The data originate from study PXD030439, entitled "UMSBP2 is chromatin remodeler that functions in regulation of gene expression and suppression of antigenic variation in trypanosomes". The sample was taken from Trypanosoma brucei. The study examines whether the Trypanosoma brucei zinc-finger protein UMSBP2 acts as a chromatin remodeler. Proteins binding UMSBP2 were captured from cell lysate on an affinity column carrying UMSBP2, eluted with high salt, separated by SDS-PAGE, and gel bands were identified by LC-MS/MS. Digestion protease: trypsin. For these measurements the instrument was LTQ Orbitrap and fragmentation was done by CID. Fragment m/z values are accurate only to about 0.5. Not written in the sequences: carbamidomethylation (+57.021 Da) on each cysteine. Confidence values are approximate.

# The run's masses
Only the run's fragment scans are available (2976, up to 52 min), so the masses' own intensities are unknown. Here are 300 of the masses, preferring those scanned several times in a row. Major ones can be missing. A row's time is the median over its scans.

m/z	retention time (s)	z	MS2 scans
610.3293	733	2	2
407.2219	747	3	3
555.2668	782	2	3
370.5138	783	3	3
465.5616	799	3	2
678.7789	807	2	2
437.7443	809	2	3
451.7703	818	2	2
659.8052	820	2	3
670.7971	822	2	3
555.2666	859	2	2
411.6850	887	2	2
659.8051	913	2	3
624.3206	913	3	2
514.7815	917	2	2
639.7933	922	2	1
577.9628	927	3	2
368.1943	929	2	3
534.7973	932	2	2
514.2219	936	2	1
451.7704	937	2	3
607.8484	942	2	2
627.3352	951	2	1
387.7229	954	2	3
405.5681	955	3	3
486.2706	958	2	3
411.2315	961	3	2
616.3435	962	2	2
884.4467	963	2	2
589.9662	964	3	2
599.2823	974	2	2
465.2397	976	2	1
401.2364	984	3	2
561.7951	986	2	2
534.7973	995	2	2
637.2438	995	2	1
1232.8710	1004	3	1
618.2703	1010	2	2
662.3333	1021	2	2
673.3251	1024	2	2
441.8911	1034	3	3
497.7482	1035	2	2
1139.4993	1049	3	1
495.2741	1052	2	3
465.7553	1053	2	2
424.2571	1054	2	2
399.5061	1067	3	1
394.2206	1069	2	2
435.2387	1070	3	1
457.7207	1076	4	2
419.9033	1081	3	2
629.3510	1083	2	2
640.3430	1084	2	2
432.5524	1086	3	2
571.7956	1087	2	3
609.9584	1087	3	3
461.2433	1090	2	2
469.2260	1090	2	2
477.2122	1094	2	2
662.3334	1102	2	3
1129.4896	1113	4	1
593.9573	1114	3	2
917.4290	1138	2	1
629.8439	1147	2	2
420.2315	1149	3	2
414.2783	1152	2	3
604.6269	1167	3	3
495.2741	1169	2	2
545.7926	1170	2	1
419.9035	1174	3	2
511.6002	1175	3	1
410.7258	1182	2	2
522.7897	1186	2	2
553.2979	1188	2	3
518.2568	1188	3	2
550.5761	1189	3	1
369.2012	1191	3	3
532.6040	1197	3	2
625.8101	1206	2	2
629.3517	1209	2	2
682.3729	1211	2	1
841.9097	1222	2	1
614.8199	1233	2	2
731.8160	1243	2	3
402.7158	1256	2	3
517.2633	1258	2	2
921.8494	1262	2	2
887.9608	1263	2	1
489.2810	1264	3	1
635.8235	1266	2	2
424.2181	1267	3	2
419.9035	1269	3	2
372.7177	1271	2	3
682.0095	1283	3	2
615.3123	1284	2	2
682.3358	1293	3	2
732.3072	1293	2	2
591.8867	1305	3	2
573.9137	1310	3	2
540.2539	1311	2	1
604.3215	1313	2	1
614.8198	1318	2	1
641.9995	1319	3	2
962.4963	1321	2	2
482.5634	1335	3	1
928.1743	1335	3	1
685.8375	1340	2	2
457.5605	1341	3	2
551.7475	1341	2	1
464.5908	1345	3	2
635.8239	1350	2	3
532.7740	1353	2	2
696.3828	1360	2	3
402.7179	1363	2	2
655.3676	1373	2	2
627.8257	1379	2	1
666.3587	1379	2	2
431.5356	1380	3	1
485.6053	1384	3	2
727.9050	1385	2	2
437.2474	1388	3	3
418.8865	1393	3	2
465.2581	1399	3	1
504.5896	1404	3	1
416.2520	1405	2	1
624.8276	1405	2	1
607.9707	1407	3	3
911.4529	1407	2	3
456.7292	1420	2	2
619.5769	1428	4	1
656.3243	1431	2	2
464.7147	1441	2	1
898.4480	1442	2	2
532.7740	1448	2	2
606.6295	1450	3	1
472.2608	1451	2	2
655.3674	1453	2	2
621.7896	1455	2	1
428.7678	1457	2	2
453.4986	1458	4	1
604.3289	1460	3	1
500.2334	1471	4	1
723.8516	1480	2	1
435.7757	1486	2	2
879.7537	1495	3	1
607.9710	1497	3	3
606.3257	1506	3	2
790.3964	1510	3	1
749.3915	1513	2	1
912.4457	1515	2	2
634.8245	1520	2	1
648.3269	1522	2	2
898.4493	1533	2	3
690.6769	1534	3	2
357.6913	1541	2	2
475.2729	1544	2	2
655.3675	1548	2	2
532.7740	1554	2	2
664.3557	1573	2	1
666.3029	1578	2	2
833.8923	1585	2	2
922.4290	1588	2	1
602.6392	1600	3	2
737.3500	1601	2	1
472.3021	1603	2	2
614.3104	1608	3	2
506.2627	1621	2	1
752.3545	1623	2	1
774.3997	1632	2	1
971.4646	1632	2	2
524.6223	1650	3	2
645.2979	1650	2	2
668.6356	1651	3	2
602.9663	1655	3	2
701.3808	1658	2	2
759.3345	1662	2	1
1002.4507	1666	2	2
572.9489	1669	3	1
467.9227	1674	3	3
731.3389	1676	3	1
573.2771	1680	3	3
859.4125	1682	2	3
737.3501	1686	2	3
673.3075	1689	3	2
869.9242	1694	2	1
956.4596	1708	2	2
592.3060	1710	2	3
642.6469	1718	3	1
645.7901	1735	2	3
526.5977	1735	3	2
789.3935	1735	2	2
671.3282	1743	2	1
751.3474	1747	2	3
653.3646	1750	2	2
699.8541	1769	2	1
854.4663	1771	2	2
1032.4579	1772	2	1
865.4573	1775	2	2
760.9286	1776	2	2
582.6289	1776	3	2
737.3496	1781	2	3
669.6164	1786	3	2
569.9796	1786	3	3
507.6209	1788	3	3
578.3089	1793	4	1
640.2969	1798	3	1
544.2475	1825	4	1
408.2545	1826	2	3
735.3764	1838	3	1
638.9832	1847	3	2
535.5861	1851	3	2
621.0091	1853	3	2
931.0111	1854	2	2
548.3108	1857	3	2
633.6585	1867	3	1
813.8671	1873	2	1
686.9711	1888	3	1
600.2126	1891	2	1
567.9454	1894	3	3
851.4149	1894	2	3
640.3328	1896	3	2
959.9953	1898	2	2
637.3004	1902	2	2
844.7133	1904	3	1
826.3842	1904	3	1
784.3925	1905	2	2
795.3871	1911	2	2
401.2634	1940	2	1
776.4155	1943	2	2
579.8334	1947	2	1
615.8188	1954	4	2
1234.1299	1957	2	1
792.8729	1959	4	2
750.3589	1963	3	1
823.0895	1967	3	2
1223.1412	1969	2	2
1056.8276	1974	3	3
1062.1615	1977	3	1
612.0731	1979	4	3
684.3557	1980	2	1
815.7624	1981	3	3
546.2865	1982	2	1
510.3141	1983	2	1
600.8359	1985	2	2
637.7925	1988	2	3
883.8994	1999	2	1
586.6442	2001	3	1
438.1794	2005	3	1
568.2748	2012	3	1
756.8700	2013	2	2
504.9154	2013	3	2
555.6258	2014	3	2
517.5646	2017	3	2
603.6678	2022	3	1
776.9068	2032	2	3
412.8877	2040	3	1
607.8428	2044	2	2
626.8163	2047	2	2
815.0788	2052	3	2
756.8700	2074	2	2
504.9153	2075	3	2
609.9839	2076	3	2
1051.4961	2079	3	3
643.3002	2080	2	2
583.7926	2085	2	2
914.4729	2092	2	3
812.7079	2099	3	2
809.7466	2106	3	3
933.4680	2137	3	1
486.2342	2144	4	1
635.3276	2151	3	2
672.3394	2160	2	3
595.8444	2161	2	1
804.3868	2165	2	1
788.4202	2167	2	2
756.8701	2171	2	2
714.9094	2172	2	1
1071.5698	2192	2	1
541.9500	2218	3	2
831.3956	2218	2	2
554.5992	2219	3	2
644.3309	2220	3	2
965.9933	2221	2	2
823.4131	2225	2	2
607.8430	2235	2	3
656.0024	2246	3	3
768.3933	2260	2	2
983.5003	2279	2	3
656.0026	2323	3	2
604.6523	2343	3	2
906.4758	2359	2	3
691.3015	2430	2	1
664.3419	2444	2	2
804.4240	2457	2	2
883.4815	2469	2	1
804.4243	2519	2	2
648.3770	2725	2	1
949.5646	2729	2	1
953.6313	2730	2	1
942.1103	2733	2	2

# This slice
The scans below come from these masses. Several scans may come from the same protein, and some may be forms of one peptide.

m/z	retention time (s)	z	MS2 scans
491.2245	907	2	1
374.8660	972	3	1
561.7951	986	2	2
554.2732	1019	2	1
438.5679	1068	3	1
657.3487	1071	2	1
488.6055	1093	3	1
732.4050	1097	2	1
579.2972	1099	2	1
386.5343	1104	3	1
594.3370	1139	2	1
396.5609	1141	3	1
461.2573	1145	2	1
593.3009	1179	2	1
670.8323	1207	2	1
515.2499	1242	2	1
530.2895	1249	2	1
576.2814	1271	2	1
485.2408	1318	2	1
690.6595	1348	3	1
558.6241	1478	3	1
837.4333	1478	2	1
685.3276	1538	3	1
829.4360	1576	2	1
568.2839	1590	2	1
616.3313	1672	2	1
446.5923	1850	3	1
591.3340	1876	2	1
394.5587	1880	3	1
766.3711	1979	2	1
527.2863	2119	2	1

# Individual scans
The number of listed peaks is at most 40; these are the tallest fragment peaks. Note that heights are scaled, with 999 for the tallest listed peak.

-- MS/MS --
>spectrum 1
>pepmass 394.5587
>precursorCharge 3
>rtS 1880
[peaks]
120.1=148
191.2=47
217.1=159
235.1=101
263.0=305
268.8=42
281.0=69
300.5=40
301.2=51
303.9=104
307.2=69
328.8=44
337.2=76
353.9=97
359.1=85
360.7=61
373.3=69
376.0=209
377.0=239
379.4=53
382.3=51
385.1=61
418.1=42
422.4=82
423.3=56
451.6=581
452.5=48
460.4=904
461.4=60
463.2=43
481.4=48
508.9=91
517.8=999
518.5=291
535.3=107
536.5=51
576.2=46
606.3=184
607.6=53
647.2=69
Best match: FDEAIALFKK [0.99]
Protein: Stress-induced protein sti1, putative (Tb05.26K5.210, Q57ZX0)
Fragment matches:
ion	m/z
immonium F	120.1
a2+	235.1
b2+	263.0
y5++	303.9
y3+	422.4
y8++	460.4
b4+	463.2
y9-H2O++	508.9
y9++	517.8
b9++	518.5
y4+	535.3
b5+	576.2
y5+	606.3
b6+	647.2

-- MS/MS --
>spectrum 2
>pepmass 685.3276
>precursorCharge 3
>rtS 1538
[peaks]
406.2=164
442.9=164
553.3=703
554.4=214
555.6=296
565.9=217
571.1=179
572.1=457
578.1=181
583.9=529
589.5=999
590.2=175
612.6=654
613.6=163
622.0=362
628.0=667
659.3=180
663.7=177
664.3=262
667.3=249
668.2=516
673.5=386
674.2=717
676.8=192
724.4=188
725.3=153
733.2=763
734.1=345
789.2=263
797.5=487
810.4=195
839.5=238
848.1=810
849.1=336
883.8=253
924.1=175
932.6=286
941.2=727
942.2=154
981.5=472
Best match: [Acetyl]-MDATELKNKGNQEFSSGR [0.99]
Protein: Stress-induced protein sti1, putative (Tb05.26K5.210, Q57ZX0)
Fragment matches:
ion	m/z
y4+	406.2
y5+	553.3
y5+ iso1	554.4
y10++	555.6
b10++ or y15+++	565.9
y16+++	589.5
b5+	590.2
y11++	612.6
y6-H2O+	664.3
y12++	676.8
y13++	733.2
y14++	797.5
y7+	810.4
y15++	848.1
y16++	883.8
y17++	941.2
y9+	981.5

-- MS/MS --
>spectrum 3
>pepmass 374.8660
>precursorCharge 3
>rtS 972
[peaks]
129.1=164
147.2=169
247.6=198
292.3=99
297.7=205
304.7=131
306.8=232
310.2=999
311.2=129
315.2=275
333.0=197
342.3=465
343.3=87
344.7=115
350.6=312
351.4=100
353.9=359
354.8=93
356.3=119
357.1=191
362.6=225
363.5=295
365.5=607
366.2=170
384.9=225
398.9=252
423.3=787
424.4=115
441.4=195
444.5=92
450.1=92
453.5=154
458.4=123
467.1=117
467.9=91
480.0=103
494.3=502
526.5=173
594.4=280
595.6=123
Best match: AKEEGNALYK [0.99]
Protein: Stress-induced protein sti1, putative (Tb05.26K5.210, Q57ZX0)
Fragment matches:
ion	m/z
y1-H2O+	129.1
y1+	147.2
y5++	304.7
y2+	310.2
b6++	315.2
b7++	350.6
y3+	423.3
y3+ iso1	424.4
b4+	458.4
y4+	494.3
y9++	526.5

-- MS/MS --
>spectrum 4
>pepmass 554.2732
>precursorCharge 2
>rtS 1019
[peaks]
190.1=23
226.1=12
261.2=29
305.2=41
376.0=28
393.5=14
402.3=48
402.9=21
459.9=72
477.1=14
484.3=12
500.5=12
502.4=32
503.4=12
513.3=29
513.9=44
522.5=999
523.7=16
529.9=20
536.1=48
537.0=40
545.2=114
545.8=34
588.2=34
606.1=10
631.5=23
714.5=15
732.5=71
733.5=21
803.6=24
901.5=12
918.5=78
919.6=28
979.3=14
Best match: [Acetyl]-M[Oxidation]DATELKNK [0.99]
Protein: Stress-induced protein sti1, putative (Tb05.26K5.210, Q57ZX0)
Fragment matches:
ion	m/z
b1+	190.1
y2+	261.2
b2+	305.2
y7++	402.3
y8++	459.9
y4+	502.4
y4+ iso1	503.4
precursor-H2O++	545.2
b5-H2O+	588.2
y5+	631.5
y6+	732.5
y6+ iso1	733.5
y7+	803.6
y8+	918.5
y8+ iso1	919.6

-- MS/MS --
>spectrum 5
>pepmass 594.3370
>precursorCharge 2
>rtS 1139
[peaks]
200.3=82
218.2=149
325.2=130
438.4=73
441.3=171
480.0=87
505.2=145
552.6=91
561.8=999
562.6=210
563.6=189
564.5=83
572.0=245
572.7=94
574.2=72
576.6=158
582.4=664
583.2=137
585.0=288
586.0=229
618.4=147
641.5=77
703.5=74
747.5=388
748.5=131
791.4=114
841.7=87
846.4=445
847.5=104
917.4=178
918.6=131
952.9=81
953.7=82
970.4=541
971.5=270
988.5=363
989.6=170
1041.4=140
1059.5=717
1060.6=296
Best match: KAAAVELSAEAK [0.99]
Protein: Stress-induced protein sti1, putative (Tb05.26K5.210, Q57ZX0)
Fragment matches:
ion	m/z
y2+	218.2
b4-NH3+	325.2
b5+	441.3
y5+	505.2
y6+	618.4
y7+	747.5
y7+ iso1	748.5
y8+	846.4
y8+ iso1	847.5
y9+	917.4
y9+ iso1	918.6
b10+	970.4
y10+	988.5
y10+ iso1	989.6
y11+	1059.5
y11+ iso1	1060.6

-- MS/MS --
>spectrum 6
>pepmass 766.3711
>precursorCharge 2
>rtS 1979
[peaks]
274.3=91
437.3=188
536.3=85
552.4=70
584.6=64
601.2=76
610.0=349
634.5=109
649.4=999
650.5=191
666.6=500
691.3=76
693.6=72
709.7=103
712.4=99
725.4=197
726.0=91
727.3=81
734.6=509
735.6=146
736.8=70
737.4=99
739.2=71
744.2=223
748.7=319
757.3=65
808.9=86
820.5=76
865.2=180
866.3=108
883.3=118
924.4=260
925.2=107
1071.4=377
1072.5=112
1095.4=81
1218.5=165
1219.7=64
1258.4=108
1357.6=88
Best match: LSLFM[Oxidation]M[Oxidation]QPDYVR [0.99]
Protein: Stress-induced protein sti1, putative (Tb05.26K5.210, Q57ZX0)
Fragment matches:
ion	m/z
y2+	274.3
y3+	437.3
y8++	536.3
y4+	552.4
y9++	610.0
y5+	649.4
y5+ iso1	650.5
y10++	666.6
y11++	709.7
a6+	727.3
b6-H2O+	737.4
precursor-H2O++	757.3
b7-H2O+	865.2
b7+	883.3
y7+	924.4
y7+ iso1	925.2
y8+	1071.4
y8+ iso1	1072.5
b9+	1095.4
y9+	1218.5
b10+	1258.4
b11+	1357.6

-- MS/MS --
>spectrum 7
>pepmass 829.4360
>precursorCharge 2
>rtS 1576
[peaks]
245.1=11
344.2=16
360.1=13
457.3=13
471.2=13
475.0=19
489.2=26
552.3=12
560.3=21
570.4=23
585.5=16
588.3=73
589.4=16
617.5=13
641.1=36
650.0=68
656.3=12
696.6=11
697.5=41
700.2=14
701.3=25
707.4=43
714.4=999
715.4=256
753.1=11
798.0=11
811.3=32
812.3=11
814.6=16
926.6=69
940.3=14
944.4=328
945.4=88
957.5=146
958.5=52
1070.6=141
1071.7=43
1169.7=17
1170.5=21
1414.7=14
Best match: MIDEVIKDPSNIQR [0.99]
Protein: Stress-induced protein sti1, putative (Tb05.26K5.210, Q57ZX0)
Fragment matches:
ion	m/z
b2+	245.1
b3+	360.1
b4+	489.2
a5+	560.3
b5-H2O+	570.4
b5+	588.3
b5+ iso1	589.4
y11++	650.0
y6-NH3+	697.5
b6+	701.3
y12++	707.4
y6+	714.4
y6+ iso1	715.4
b8-H2O+	926.6
b8+	944.4
b8+ iso1	945.4
y8+	957.5
y8+ iso1	958.5
y9+	1070.6
y9+ iso1	1071.7

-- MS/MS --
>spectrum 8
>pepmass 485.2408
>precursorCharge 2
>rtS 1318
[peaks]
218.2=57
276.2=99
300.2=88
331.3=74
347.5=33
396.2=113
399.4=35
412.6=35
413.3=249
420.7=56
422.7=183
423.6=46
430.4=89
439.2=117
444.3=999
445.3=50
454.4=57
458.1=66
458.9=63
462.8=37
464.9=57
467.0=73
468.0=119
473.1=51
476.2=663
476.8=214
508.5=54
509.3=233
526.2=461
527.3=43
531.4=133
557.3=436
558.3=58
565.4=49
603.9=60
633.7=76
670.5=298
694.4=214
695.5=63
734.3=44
Best match: CDYTVIAK [0.85]
Protein: Stress-induced protein sti1, putative (Tb05.26K5.210, Q57ZX0)
Fragment matches:
ion	m/z
y2+	218.2
b2+	276.2
y3+	331.3
y4-NH3+	413.3
y4+	430.4
b3+	439.2
precursor-H2O++	476.2
y5+	531.4
y6+	694.4
y6+ iso1	695.5
b6-H2O+	734.3

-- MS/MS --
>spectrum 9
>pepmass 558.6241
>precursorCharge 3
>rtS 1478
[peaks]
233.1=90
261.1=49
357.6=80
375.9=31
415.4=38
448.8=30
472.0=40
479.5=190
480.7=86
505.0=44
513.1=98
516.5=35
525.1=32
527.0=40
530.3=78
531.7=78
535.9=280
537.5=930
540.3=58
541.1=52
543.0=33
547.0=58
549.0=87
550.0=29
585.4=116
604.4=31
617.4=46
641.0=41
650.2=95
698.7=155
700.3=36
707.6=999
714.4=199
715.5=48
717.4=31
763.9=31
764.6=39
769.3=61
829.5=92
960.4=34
Relative to scan 7, this peptide measures about 15.99 Da heavier. The peaks in common include scan 7's y6+, y11++ and y12++. Shifted by that mass: that scan's b2+ to 261.1, b5+ to 604.4, b6+ to 717.4, b8+ to 960.4.
Best match: M[Oxidation]IDEVIKDPSNIQR [0.99]
Protein: Stress-induced protein sti1, putative (Tb05.26K5.210, Q57ZX0)
Fragment matches:
ion	m/z
a2+	233.1
b2+	261.1
y9+++ or y6++	357.6
y7++	415.4
y8++	479.5
y4+	530.3
y9++	535.9
y10++	585.4
b5+	604.4
y5+	617.4
y11-H2O++	641.0
y11++	650.2
y12++	707.6
y6+	714.4
y6+ iso1	715.5
b6+	717.4
y13++	763.9
y7+	829.5
b8+	960.4

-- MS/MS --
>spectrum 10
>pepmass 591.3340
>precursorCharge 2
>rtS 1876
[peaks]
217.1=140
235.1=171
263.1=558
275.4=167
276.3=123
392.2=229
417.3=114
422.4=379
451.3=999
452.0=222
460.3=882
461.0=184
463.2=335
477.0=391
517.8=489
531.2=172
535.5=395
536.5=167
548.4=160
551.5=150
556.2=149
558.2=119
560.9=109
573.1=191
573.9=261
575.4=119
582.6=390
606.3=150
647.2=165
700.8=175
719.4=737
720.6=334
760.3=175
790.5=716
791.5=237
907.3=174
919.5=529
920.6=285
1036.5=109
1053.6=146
The same neutral mass as scan 1, in a different charge state and at about the same time. The peaks in common include scan 1's b2+, b4+, b6+, y3+, y4+, y5+, y8++ and y9++.
Best match: FDEAIALFKK [0.99]
Protein: Stress-induced protein sti1, putative (Tb05.26K5.210, Q57ZX0)
Fragment matches:
ion	m/z
a2+	235.1
b2+	263.1
y2+	275.4
b3+	392.2
y3+	422.4
y8++	460.3
b4+	463.2
y9++	517.8
y4+	535.5
y4+ iso1	536.5
b5-H2O+	558.2
precursor-H2O++	582.6
y5+	606.3
b6+	647.2
y6+	719.4
y6+ iso1	720.6
b7+	760.3
y7+	790.5
y7+ iso1	791.5
b8+	907.3
y8+	919.5
y8+ iso1	920.6

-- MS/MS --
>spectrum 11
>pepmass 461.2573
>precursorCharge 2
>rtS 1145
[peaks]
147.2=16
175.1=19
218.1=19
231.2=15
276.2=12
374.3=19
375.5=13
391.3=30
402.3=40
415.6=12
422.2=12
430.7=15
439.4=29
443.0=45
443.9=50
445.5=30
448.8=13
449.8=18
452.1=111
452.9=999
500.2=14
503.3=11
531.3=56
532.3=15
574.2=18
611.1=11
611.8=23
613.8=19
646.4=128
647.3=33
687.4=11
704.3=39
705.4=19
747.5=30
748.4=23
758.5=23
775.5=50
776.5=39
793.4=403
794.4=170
Best match: KFDEALAK [0.99]
Protein: Stress-induced protein sti1, putative (Tb05.26K5.210, Q57ZX0)
Fragment matches:
ion	m/z
b3+	391.3
y4+	402.3
precursor-H2O++	452.1
y5+	531.3
y5+ iso1	532.3
y6+	646.4
y6+ iso1	647.3
b6+	704.3
b6+ iso1	705.4
a7+	747.5
b7-NH3+	758.5
y7+	793.4
y7+ iso1	794.4

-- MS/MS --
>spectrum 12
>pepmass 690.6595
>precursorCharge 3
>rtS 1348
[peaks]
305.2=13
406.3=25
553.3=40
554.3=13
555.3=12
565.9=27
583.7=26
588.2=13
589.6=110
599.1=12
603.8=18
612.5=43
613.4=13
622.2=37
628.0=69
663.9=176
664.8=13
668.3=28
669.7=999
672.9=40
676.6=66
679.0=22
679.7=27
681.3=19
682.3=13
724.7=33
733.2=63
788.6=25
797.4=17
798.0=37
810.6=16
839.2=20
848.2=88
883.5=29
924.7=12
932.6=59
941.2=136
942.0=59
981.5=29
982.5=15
Compared with scan 2, the neutral mass is about 16.00 Da heavier. Shared peaks include scan 2's y9+, y11++, y12++, y13++, y15++, y16++, y16+++ and y17++.
Best match: [Acetyl]-M[Oxidation]DATELKNKGNQEFSSGR [0.99]
Protein: Stress-induced protein sti1, putative (Tb05.26K5.210, Q57ZX0)
Fragment matches:
ion	m/z
y4+	406.3
y5+	553.3
y5+ iso1	554.3
y16+++	589.6
y11++	612.5
y12++	676.6
y13++	733.2
y15++	848.2
y16++	883.5
y17++	941.2
y9+	981.5
y9+ iso1	982.5

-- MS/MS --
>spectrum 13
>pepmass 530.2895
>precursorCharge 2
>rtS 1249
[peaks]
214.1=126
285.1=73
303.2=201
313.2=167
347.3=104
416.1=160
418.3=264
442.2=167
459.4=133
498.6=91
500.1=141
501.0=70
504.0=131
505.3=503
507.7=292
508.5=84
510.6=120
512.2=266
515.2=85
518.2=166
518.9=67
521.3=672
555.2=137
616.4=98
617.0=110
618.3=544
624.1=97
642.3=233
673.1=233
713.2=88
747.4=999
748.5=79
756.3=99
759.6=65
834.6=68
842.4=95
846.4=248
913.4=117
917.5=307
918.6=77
Compared with scan 5, this peptide measures about 128.10 Da lighter. Recurring here: that scan's y5+, y6+, y7+, y8+ and y9+. Shifted by that mass: scan 5's b5+ to 313.2 (b4+ here), b10+ to 842.4 (b9+ here).
Best match: AAAVELSAEAK [0.99]
Protein: Stress-induced protein sti1, putative (Tb05.26K5.210, Q57ZX0)
Fragment matches:
ion	m/z
b3+	214.1
a4+	285.1
b4+	313.2
y3+	347.3
y4+	418.3
b5+	442.2
y9++	459.4
y5+	505.3
precursor-H2O++	521.3
b6+	555.2
y6+	618.3
b7+	642.3
b8+	713.2
y7+	747.4
y7+ iso1	748.5
b9+	842.4
y8+	846.4
b10+	913.4
y9+	917.5
y9+ iso1	918.6

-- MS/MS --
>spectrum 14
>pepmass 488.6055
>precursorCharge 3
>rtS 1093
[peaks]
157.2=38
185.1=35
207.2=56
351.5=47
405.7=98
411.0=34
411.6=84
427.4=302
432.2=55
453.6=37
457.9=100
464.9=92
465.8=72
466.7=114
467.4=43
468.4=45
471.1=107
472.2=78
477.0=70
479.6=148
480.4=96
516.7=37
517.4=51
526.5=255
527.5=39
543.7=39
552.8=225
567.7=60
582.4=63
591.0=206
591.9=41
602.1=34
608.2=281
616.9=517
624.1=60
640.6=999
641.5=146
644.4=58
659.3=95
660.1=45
Best match: ALVEHRNPDTLAK [0.99]
Protein: Stress-induced protein sti1, putative (Tb05.26K5.210, Q57ZX0)
Fragment matches:
ion	m/z
a2+	157.2
b2+	185.1
b7++	411.0
y11+++	427.4
y4+	432.2
y8++	457.9
y12+++	464.9
b9++	516.7
y9++	526.5
y10++	591.0
y11++	640.6
y6+	644.4
b12++	659.3

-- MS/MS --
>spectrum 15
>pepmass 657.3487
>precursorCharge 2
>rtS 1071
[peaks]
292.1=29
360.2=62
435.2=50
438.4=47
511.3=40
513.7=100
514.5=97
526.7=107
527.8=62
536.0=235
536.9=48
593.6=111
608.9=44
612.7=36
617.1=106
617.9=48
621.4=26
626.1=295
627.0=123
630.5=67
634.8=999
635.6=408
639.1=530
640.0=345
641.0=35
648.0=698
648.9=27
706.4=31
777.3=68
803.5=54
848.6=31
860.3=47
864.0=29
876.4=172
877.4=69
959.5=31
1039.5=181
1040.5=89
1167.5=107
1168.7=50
Best match: RYDEAAAVYKK [0.99]
Protein: Stress-induced protein sti1, putative (Tb05.26K5.210, Q57ZX0)
Fragment matches:
ion	m/z
a2+	292.1
b3+	435.2
b5-H2O+	617.1
precursor-H2O++	648.0
b6+	706.4
b7+	777.3
b8+	876.4
b8+ iso1	877.4
b9+	1039.5
b9+ iso1	1040.5
b10+	1167.5
b10+ iso1	1168.7

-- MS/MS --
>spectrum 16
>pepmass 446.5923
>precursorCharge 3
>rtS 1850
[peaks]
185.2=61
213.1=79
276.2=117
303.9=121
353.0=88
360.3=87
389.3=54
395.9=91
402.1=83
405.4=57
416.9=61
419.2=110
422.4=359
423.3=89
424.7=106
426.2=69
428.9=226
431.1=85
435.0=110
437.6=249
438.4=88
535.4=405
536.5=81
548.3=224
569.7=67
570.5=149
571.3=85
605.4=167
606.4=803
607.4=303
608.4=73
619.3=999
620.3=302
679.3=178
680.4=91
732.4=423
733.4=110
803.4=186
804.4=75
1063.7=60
Relative to scan 1, the neutral mass is about 156.10 Da heavier. The peaks in common include that scan's y3+, y4+, y5+ and y5++. Shifted by that mass: that scan's b2+ to 419.2 (b3+ here), b4+ to 619.3 (b5+ here), b5+ to 732.4 (b6+ here), b6+ to 803.4 (b7+ here).
Best match: RFDEAIALFKK [0.99]
Protein: Stress-induced protein sti1, putative (Tb05.26K5.210, Q57ZX0)
Fragment matches:
ion	m/z
a2+	276.2
y5++	303.9
y6++	360.3
y7++	395.9
b7++ or b3-NH3+	402.1
y3-NH3+	405.4
b3+	419.2
y3+	422.4
y3+ iso1	423.3
y4+	535.4
y4+ iso1	536.5
b4+	548.3
y5+	606.4
y5+ iso1	607.4
b5+	619.3
b5+ iso1	620.3
b6+	732.4
b6+ iso1	733.4
b7+	803.4
b7+ iso1	804.4
b9+	1063.7

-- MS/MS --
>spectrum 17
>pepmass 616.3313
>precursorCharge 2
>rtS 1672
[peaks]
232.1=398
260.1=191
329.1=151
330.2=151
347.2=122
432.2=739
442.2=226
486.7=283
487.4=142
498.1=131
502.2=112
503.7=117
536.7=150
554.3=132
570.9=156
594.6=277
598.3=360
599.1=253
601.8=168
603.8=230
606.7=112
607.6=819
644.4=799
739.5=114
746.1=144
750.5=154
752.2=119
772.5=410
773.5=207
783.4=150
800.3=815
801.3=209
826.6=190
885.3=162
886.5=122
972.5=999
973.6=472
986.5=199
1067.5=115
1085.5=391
Best match: CVSLKPDWVK [0.99]
Protein: Stress-induced protein sti1, putative (Tb05.26K5.210, Q57ZX0)
Fragment matches:
ion	m/z
a2+	232.1
b2+	260.1
b3-H2O+	329.1
b3+	347.2
y3+	432.2
b4-H2O+	442.2
y8++	486.7
precursor-H2O++	607.6
y5+	644.4
y6+	772.5
y6+ iso1	773.5
b7-NH3+	783.4
b7+	800.3
b7+ iso1	801.3
y8+	972.5
y8+ iso1	973.6
b8+	986.5
b9-H2O+	1067.5
b9+	1085.5

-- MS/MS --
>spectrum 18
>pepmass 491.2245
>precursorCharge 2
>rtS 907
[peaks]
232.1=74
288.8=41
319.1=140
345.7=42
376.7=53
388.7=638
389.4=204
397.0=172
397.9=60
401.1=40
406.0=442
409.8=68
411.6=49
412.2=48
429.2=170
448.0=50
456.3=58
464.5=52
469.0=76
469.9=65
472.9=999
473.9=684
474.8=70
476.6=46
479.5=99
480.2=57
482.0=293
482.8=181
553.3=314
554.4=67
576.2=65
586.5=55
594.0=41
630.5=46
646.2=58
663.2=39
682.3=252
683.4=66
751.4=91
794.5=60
Best match: GNQEFSSGR [0.99]
Protein: Stress-induced protein sti1, putative (Tb05.26K5.210, Q57ZX0)
Fragment matches:
ion	m/z
y2+	232.1
y3+	319.1
y7-H2O++	397.0
y4+	406.0
b4+	429.2
precursor-H2O++	482.0
y5+	553.3
y5+ iso1	554.4
b5+	576.2
b6-NH3+	646.2
b6+	663.2
y6+	682.3
y6+ iso1	683.4

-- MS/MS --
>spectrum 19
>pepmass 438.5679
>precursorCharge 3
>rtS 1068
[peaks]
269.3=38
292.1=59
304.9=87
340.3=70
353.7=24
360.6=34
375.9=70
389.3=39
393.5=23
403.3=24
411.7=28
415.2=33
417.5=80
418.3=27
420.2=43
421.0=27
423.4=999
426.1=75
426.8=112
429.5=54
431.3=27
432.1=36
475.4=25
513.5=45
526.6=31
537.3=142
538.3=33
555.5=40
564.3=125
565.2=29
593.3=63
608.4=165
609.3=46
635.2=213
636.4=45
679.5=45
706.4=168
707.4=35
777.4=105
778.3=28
Best match: RYDEAAAVYKK [0.90]
Protein: Stress-induced protein sti1, putative (Tb05.26K5.210, Q57ZX0)
Fragment matches:
ion	m/z
a2+	292.1
y5++	304.9
y6++	340.3
b6++	353.7
y7++	375.9
b7++	389.3
y4+	537.3
y4+ iso1	538.3
b4+	564.3
b4+ iso1	565.2
y5+	608.4
y5+ iso1	609.3
b5+	635.2
b5+ iso1	636.4
y6+	679.5
b6+	706.4
b6+ iso1	707.4
b7+	777.4
b7+ iso1	778.3

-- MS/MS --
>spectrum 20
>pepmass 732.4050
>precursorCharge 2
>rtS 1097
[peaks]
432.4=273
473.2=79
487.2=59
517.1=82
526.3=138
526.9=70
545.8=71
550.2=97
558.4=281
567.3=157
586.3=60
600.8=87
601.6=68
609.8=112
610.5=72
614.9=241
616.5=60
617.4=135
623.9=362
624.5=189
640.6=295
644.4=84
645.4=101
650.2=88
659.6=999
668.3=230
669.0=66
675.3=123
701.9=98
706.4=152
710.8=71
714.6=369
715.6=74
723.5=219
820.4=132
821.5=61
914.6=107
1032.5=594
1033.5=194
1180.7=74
Same neutral mass as scan 14, in a different charge state and at about the same time. Shared peaks include scan 14's b12++, y4+, y6+, y9++ and y11++.
Best match: ALVEHRNPDTLAK [0.99]
Protein: Stress-induced protein sti1, putative (Tb05.26K5.210, Q57ZX0)
Fragment matches:
ion	m/z
y4+	432.4
y9++	526.3
b5+	550.2
b10++	567.3
b11++	623.9
y11++	640.6
y6+	644.4
b12++	659.6
b6+	706.4
precursor-H2O++	723.5
b7+	820.4
b7+ iso1	821.5
y8+	914.6
b9+	1032.5
y10+	1180.7

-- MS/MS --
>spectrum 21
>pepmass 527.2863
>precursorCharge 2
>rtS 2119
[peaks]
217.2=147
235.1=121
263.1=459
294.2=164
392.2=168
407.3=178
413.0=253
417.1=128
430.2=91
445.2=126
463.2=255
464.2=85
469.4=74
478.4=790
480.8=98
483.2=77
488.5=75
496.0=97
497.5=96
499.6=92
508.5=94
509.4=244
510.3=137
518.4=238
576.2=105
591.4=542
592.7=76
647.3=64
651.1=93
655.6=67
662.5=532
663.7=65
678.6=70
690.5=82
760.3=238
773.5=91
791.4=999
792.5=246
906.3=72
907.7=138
Compared with scan 10, this peptide measures about 128.10 Da lighter. The peaks in common include that scan's b2+, b3+, b4+ and b6+. Moved by the same mass: scan 10's y3+ to 294.2 (y2+ here), y4+ to 407.3 (y3+ here), y5+ to 478.4 (y4+ here), y6+ to 591.4 (y5+ here), y7+ to 662.5 (y6+ here).
Best match: FDEAIALFK [0.99]
Protein: Stress-induced protein sti1, putative (Tb05.26K5.210, Q57ZX0)
Fragment matches:
ion	m/z
a2+	235.1
b2+	263.1
y2+	294.2
b3+	392.2
y3+	407.3
b4-H2O+	445.2
b4+	463.2
b4+ iso1	464.2
y4+	478.4
precursor-H2O++	518.4
b5+	576.2
y5+	591.4
b6+	647.3
y6+	662.5
y6+ iso1	663.7
y7-H2O+	773.5
y7+	791.4
y7+ iso1	792.5

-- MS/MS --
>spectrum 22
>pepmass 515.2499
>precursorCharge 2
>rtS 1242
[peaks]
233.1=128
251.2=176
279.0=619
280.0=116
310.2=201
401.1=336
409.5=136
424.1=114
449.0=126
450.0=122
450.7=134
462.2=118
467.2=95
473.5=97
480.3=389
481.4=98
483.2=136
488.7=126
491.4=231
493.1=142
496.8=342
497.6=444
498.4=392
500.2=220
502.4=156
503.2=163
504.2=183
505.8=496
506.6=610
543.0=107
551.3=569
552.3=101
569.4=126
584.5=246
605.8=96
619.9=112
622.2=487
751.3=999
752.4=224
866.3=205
Best match: YDEAAAVYK [0.99]
Protein: Stress-induced protein sti1, putative (Tb05.26K5.210, Q57ZX0)
Fragment matches:
ion	m/z
a2+	251.2
b2+	279.0
y2+	310.2
y3+	409.5
y4+	480.3
y4+ iso1	481.4
precursor-H2O++	506.6
y5+	551.3
y5+ iso1	552.3
y6+	622.2
y7+	751.3
y7+ iso1	752.4
y8+	866.3

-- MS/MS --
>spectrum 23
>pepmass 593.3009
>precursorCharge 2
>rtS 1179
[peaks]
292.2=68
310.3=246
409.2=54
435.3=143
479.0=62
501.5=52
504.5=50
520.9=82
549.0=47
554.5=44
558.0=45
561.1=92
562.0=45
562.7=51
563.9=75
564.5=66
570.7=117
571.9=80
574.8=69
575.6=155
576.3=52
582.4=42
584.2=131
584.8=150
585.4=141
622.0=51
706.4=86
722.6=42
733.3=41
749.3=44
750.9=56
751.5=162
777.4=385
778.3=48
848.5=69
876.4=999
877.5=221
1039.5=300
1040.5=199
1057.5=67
Relative to scan 19, this peptide measures about 128.09 Da lighter. Recurring here: scan 19's b6+ and b7+. Moved by the same mass: scan 19's y4+ to 409.2 (y3+ here).
Best match: RYDEAAAVYK [0.99]
Protein: Stress-induced protein sti1, putative (Tb05.26K5.210, Q57ZX0)
Fragment matches:
ion	m/z
y2+	310.3
y3+	409.2
b3+	435.3
precursor-H2O++	584.2
b6+	706.4
y7-H2O+	733.3
y7+	751.5
b7+	777.4
b7+ iso1	778.3
b8+	876.4
b8+ iso1	877.5
b9+	1039.5
b9+ iso1	1040.5

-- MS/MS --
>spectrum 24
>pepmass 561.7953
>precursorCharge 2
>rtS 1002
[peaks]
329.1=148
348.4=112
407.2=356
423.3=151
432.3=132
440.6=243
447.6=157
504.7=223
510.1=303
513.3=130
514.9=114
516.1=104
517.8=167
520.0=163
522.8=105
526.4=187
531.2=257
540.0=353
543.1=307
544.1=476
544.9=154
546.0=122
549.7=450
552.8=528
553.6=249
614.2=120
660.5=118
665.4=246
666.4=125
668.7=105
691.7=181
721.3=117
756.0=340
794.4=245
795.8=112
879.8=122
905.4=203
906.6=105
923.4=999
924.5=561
Best match: AKEEGNALYK [0.99]
Protein: Stress-induced protein sti1, putative (Tb05.26K5.210, Q57ZX0)
Fragment matches:
ion	m/z
b3+	329.1
b8++	407.2
y3+	423.3
y9++	526.4
precursor-H2O++	552.8
y6+	665.4
y6+ iso1	666.4
y7+	794.4
y8-H2O+	905.4
y8-H2O+ iso1	906.6
y8+	923.4
y8+ iso1	924.5

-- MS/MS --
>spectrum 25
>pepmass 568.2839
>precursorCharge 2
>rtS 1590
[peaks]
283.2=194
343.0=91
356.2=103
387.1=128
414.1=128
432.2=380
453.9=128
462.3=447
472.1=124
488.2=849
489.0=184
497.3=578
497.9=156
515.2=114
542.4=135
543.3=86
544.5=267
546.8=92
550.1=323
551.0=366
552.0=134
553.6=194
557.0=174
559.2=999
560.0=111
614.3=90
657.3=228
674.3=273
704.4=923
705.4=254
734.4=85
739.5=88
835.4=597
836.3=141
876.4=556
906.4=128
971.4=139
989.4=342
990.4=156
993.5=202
Best match: AASAMQNPFAK [0.99]
Protein: Stress-induced protein sti1, putative (Tb05.26K5.210, Q57ZX0)
Fragment matches:
ion	m/z
b4-H2O+	283.2
b5-H2O+	414.1
b5+	432.2
y8++	453.9
y4+	462.3
y9++	497.3
precursor-H2O++	559.2
b7-NH3+	657.3
b7+	674.3
y6+	704.4
y6+ iso1	705.4
y7+	835.4
y7+ iso1	836.3
y8+	906.4
b10-H2O+	971.4
b10+	989.4
b10+ iso1	990.4
y9+	993.5

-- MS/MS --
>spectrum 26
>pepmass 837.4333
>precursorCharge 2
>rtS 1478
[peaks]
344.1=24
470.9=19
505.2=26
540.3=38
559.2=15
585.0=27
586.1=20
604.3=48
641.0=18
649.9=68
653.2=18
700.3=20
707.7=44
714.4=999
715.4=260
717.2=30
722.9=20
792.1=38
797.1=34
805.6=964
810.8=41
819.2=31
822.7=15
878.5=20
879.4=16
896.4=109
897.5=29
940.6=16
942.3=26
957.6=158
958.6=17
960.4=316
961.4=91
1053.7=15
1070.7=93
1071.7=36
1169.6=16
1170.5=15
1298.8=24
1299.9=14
Same neutral mass as scan 9, at another charge and at about the same time. Recurring here: that scan's b5+, b6+, b8+, y6+, y11++ and y12++.
Best match: M[Oxidation]IDEVIKDPSNIQR [0.90]
Protein: Stress-induced protein sti1, putative (Tb05.26K5.210, Q57ZX0)
Fragment matches:
ion	m/z
b4+	505.2
b5+	604.3
y11++	649.9
b6-NH3+	700.3
y12++	707.7
y6+	714.4
y6+ iso1	715.4
b6+	717.2
b8-H2O+	942.3
y8+	957.6
y8+ iso1	958.6
b8+	960.4
b8+ iso1	961.4
y9+	1070.7
y9+ iso1	1071.7
y11+	1298.8
y11+ iso1	1299.9

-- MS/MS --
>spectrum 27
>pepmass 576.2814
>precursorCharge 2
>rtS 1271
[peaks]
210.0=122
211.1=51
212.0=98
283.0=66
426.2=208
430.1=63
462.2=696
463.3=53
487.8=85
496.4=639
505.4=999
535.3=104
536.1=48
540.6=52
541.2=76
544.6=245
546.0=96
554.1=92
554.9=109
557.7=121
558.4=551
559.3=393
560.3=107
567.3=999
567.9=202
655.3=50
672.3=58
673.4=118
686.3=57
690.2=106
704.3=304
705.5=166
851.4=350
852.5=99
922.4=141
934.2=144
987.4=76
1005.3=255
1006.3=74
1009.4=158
Relative to scan 25, the neutral mass is about 15.99 Da heavier. The peaks in common include that scan's y4+ and y6+. Shifted by that mass: scan 25's b7+ to 690.2, b10+ to 1005.3, y7+ to 851.4, y8+ to 922.4, y9+ to 1009.4.
Best match: AASAM[Oxidation]QNPFAK [0.99]
Protein: Stress-induced protein sti1, putative (Tb05.26K5.210, Q57ZX0)
Fragment matches:
ion	m/z
b3-H2O+	212.0
b4-H2O+	283.0
y7++	426.2
b5-H2O+	430.1
y4+	462.2
y4+ iso1	463.3
y9++	505.4
y10++	541.2
precursor-H2O++	567.3
b7-H2O+	672.3
y6-H2O+	686.3
b7+	690.2
y6+	704.3
y6+ iso1	705.5
y7+	851.4
y7+ iso1	852.5
y8+	922.4
b9+	934.2
b10-H2O+	987.4
b10+	1005.3
b10+ iso1	1006.3
y9+	1009.4

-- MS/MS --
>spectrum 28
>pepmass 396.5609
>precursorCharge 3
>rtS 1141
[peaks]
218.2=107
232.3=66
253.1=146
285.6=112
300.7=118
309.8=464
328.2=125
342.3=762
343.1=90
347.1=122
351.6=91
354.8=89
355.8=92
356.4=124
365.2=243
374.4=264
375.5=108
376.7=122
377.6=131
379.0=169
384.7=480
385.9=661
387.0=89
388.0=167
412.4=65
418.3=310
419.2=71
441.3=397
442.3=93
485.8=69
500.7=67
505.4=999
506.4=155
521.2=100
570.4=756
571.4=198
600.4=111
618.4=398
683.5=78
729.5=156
The same neutral mass as scan 5, in a different charge state and at about the same time. Shared peaks include that scan's b5+, y2+, y5+ and y6+.
Best match: KAAAVELSAEAK [0.99]
Protein: Stress-induced protein sti1, putative (Tb05.26K5.210, Q57ZX0)
Fragment matches:
ion	m/z
y2+	218.2
b6++	285.6
y6++	309.8
b4+ or b7++	342.3
y3+	347.1
y7++	374.4
b8++	385.9
b9-H2O++	412.4
y4+	418.3
y4+ iso1	419.2
b5+	441.3
b5+ iso1	442.3
y5+	505.4
y5+ iso1	506.4
b6+	570.4
b6+ iso1	571.4
y6-H2O+	600.4
y6+	618.4
b7+	683.5

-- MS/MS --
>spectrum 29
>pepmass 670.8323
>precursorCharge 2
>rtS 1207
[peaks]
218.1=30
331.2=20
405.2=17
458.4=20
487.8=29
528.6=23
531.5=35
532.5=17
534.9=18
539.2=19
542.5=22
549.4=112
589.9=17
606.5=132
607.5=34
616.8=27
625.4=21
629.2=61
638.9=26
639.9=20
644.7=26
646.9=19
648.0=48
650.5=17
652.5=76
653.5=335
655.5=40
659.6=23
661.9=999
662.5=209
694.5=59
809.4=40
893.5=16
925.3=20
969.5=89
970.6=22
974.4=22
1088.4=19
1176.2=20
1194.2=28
Compared with scan 8, the neutral mass is about 371.18 Da heavier. Shared peaks include that scan's y2+, y3+, y5+ and y6+.
Best match: ENKCDYTVIAK [0.99]
Protein: Stress-induced protein sti1, putative (Tb05.26K5.210, Q57ZX0)
Fragment matches:
ion	m/z
y2+	218.1
y3+	331.2
y5+	531.5
y5+ iso1	532.5
y9++	549.4
y10++	606.5
b5-H2O+	629.2
precursor-H2O++	661.9
y6+	694.5
y7+	809.4
y8+	969.5
y8+ iso1	970.6

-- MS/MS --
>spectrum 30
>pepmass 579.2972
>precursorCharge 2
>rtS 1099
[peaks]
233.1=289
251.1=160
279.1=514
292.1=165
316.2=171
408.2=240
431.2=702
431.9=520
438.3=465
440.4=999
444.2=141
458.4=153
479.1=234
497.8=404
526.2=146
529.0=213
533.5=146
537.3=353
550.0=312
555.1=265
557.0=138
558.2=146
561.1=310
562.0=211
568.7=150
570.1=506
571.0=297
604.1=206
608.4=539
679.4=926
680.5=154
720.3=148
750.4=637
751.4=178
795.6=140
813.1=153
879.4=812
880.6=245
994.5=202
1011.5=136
Compared with scan 22, the neutral mass is about 128.09 Da heavier. Shared peaks include that scan's b2+. Moved by the same mass: that scan's y2+ to 438.3 (y3+ here), y3+ to 537.3 (y4+ here), y4+ to 608.4 (y5+ here), y5+ to 679.4 (y6+ here), y6+ to 750.4 (y7+ here).
Best match: YDEAAAVYKK [0.99]
Protein: Stress-induced protein sti1, putative (Tb05.26K5.210, Q57ZX0)
Fragment matches:
ion	m/z
a2+	251.1
b2+	279.1
b3+	408.2
y3+	438.3
y8++	440.4
b4+	479.1
y9++	497.8
y4+	537.3
precursor-H2O++	570.1
y5+	608.4
y6+	679.4
y6+ iso1	680.5
b7+	720.3
y7+	750.4
y7+ iso1	751.4
y8+	879.4
y8+ iso1	880.6
y9+	994.5
b9+	1011.5

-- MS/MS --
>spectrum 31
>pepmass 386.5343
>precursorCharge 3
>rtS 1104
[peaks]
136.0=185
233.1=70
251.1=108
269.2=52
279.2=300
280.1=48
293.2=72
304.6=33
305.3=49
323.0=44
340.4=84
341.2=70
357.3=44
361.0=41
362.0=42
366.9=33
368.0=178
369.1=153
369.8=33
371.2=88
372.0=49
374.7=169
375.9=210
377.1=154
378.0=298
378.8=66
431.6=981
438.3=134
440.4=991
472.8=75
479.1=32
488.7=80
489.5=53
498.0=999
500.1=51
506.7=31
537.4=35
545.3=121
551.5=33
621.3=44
The same neutral mass as scan 30, at another charge and at about the same time. Shared peaks include scan 30's b2+, b4+, y3+, y4+, y8++ and y9++.
Best match: YDEAAAVYKK [0.99]
Protein: Stress-induced protein sti1, putative (Tb05.26K5.210, Q57ZX0)
Fragment matches:
ion	m/z
immonium Y	136.0
a2+ or y7+++	251.1
b2+	279.2
y5++	304.6
y6++	340.4
y7++	375.9
y3+	438.3
y8++	440.4
b4+	479.1
y9++	498.0
y4+	537.4
b6+	621.3

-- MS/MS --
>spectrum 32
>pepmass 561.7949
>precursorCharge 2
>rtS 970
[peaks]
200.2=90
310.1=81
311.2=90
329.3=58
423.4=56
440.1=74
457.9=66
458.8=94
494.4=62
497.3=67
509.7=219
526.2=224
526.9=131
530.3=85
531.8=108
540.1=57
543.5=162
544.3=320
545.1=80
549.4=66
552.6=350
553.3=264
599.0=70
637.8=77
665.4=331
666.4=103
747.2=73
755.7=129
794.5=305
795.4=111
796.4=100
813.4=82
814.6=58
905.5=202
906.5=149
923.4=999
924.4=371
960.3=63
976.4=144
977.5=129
Same precursor as scan 24. The peaks in common include scan 24's b3+, y3+, y6+, y7+, y8+ and y9++.
Best match: AKEEGNALYK [0.99]
Protein: Stress-induced protein sti1, putative (Tb05.26K5.210, Q57ZX0)
Fragment matches:
ion	m/z
b2+	200.2
y2+	310.1
b3-H2O+	311.2
b3+	329.3
y3+	423.4
y4+	494.4
b5-H2O+	497.3
y9++	526.2
precursor-H2O++	552.6
y6+	665.4
y6+ iso1	666.4
y7+	794.5
b8+	813.4
y8-H2O+	905.5
y8-H2O+ iso1	906.5
y8+	923.4
y8+ iso1	924.4
b9+	976.4

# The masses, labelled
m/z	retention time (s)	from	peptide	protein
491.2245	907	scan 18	GNQEFSSGR	Tb05.26K5.210
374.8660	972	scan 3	AKEEGNALYK	Tb05.26K5.210
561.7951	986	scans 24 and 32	AKEEGNALYK	Tb05.26K5.210
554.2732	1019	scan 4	[Acetyl]-M[Oxidation]DATELKNK	Tb05.26K5.210
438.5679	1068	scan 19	RYDEAAAVYKK	Tb05.26K5.210
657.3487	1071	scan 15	RYDEAAAVYKK	Tb05.26K5.210
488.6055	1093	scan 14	ALVEHRNPDTLAK	Tb05.26K5.210
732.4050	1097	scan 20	ALVEHRNPDTLAK	Tb05.26K5.210
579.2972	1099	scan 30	YDEAAAVYKK	Tb05.26K5.210
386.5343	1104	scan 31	YDEAAAVYKK	Tb05.26K5.210
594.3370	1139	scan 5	KAAAVELSAEAK	Tb05.26K5.210
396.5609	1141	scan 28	KAAAVELSAEAK	Tb05.26K5.210
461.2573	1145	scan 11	KFDEALAK	Tb05.26K5.210
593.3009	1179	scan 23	RYDEAAAVYK	Tb05.26K5.210
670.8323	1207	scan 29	ENKCDYTVIAK	Tb05.26K5.210
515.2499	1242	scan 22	YDEAAAVYK	Tb05.26K5.210
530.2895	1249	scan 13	AAAVELSAEAK	Tb05.26K5.210
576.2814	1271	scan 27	AASAM[Oxidation]QNPFAK	Tb05.26K5.210
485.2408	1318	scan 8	CDYTVIAK	Tb05.26K5.210
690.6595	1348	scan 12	[Acetyl]-M[Oxidation]DATELKNKGNQEFSSGR	Tb05.26K5.210
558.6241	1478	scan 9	M[Oxidation]IDEVIKDPSNIQR	Tb05.26K5.210
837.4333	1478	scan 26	M[Oxidation]IDEVIKDPSNIQR	Tb05.26K5.210
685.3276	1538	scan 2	[Acetyl]-MDATELKNKGNQEFSSGR	Tb05.26K5.210
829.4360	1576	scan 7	MIDEVIKDPSNIQR	Tb05.26K5.210
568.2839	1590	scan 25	AASAMQNPFAK	Tb05.26K5.210
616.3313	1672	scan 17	CVSLKPDWVK	Tb05.26K5.210
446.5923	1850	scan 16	RFDEAIALFKK	Tb05.26K5.210
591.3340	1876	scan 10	FDEAIALFKK	Tb05.26K5.210
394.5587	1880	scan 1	FDEAIALFKK	Tb05.26K5.210
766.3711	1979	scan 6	LSLFM[Oxidation]M[Oxidation]QPDYVR	Tb05.26K5.210
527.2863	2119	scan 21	FDEAIALFK	Tb05.26K5.210

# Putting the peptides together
- Scans 1, 2, 3, 4, 5, 6, 7, 8, 9, 10, 11, 12, 13, 14, 15, 16, 17, 18, 19, 20, 21, 22, 23, 24, 25, 26, 27, 28, 29, 30, 31 and 32: 21 peptides of Stress-induced protein sti1, putative (Tb05.26K5.210, Q57ZX0). These scans cover residues 1-18, 63-72, 86-96, 119-129, 145-170, 214-225, 230-239, 242-249, 293-303 and 317-340 of its 550 residues.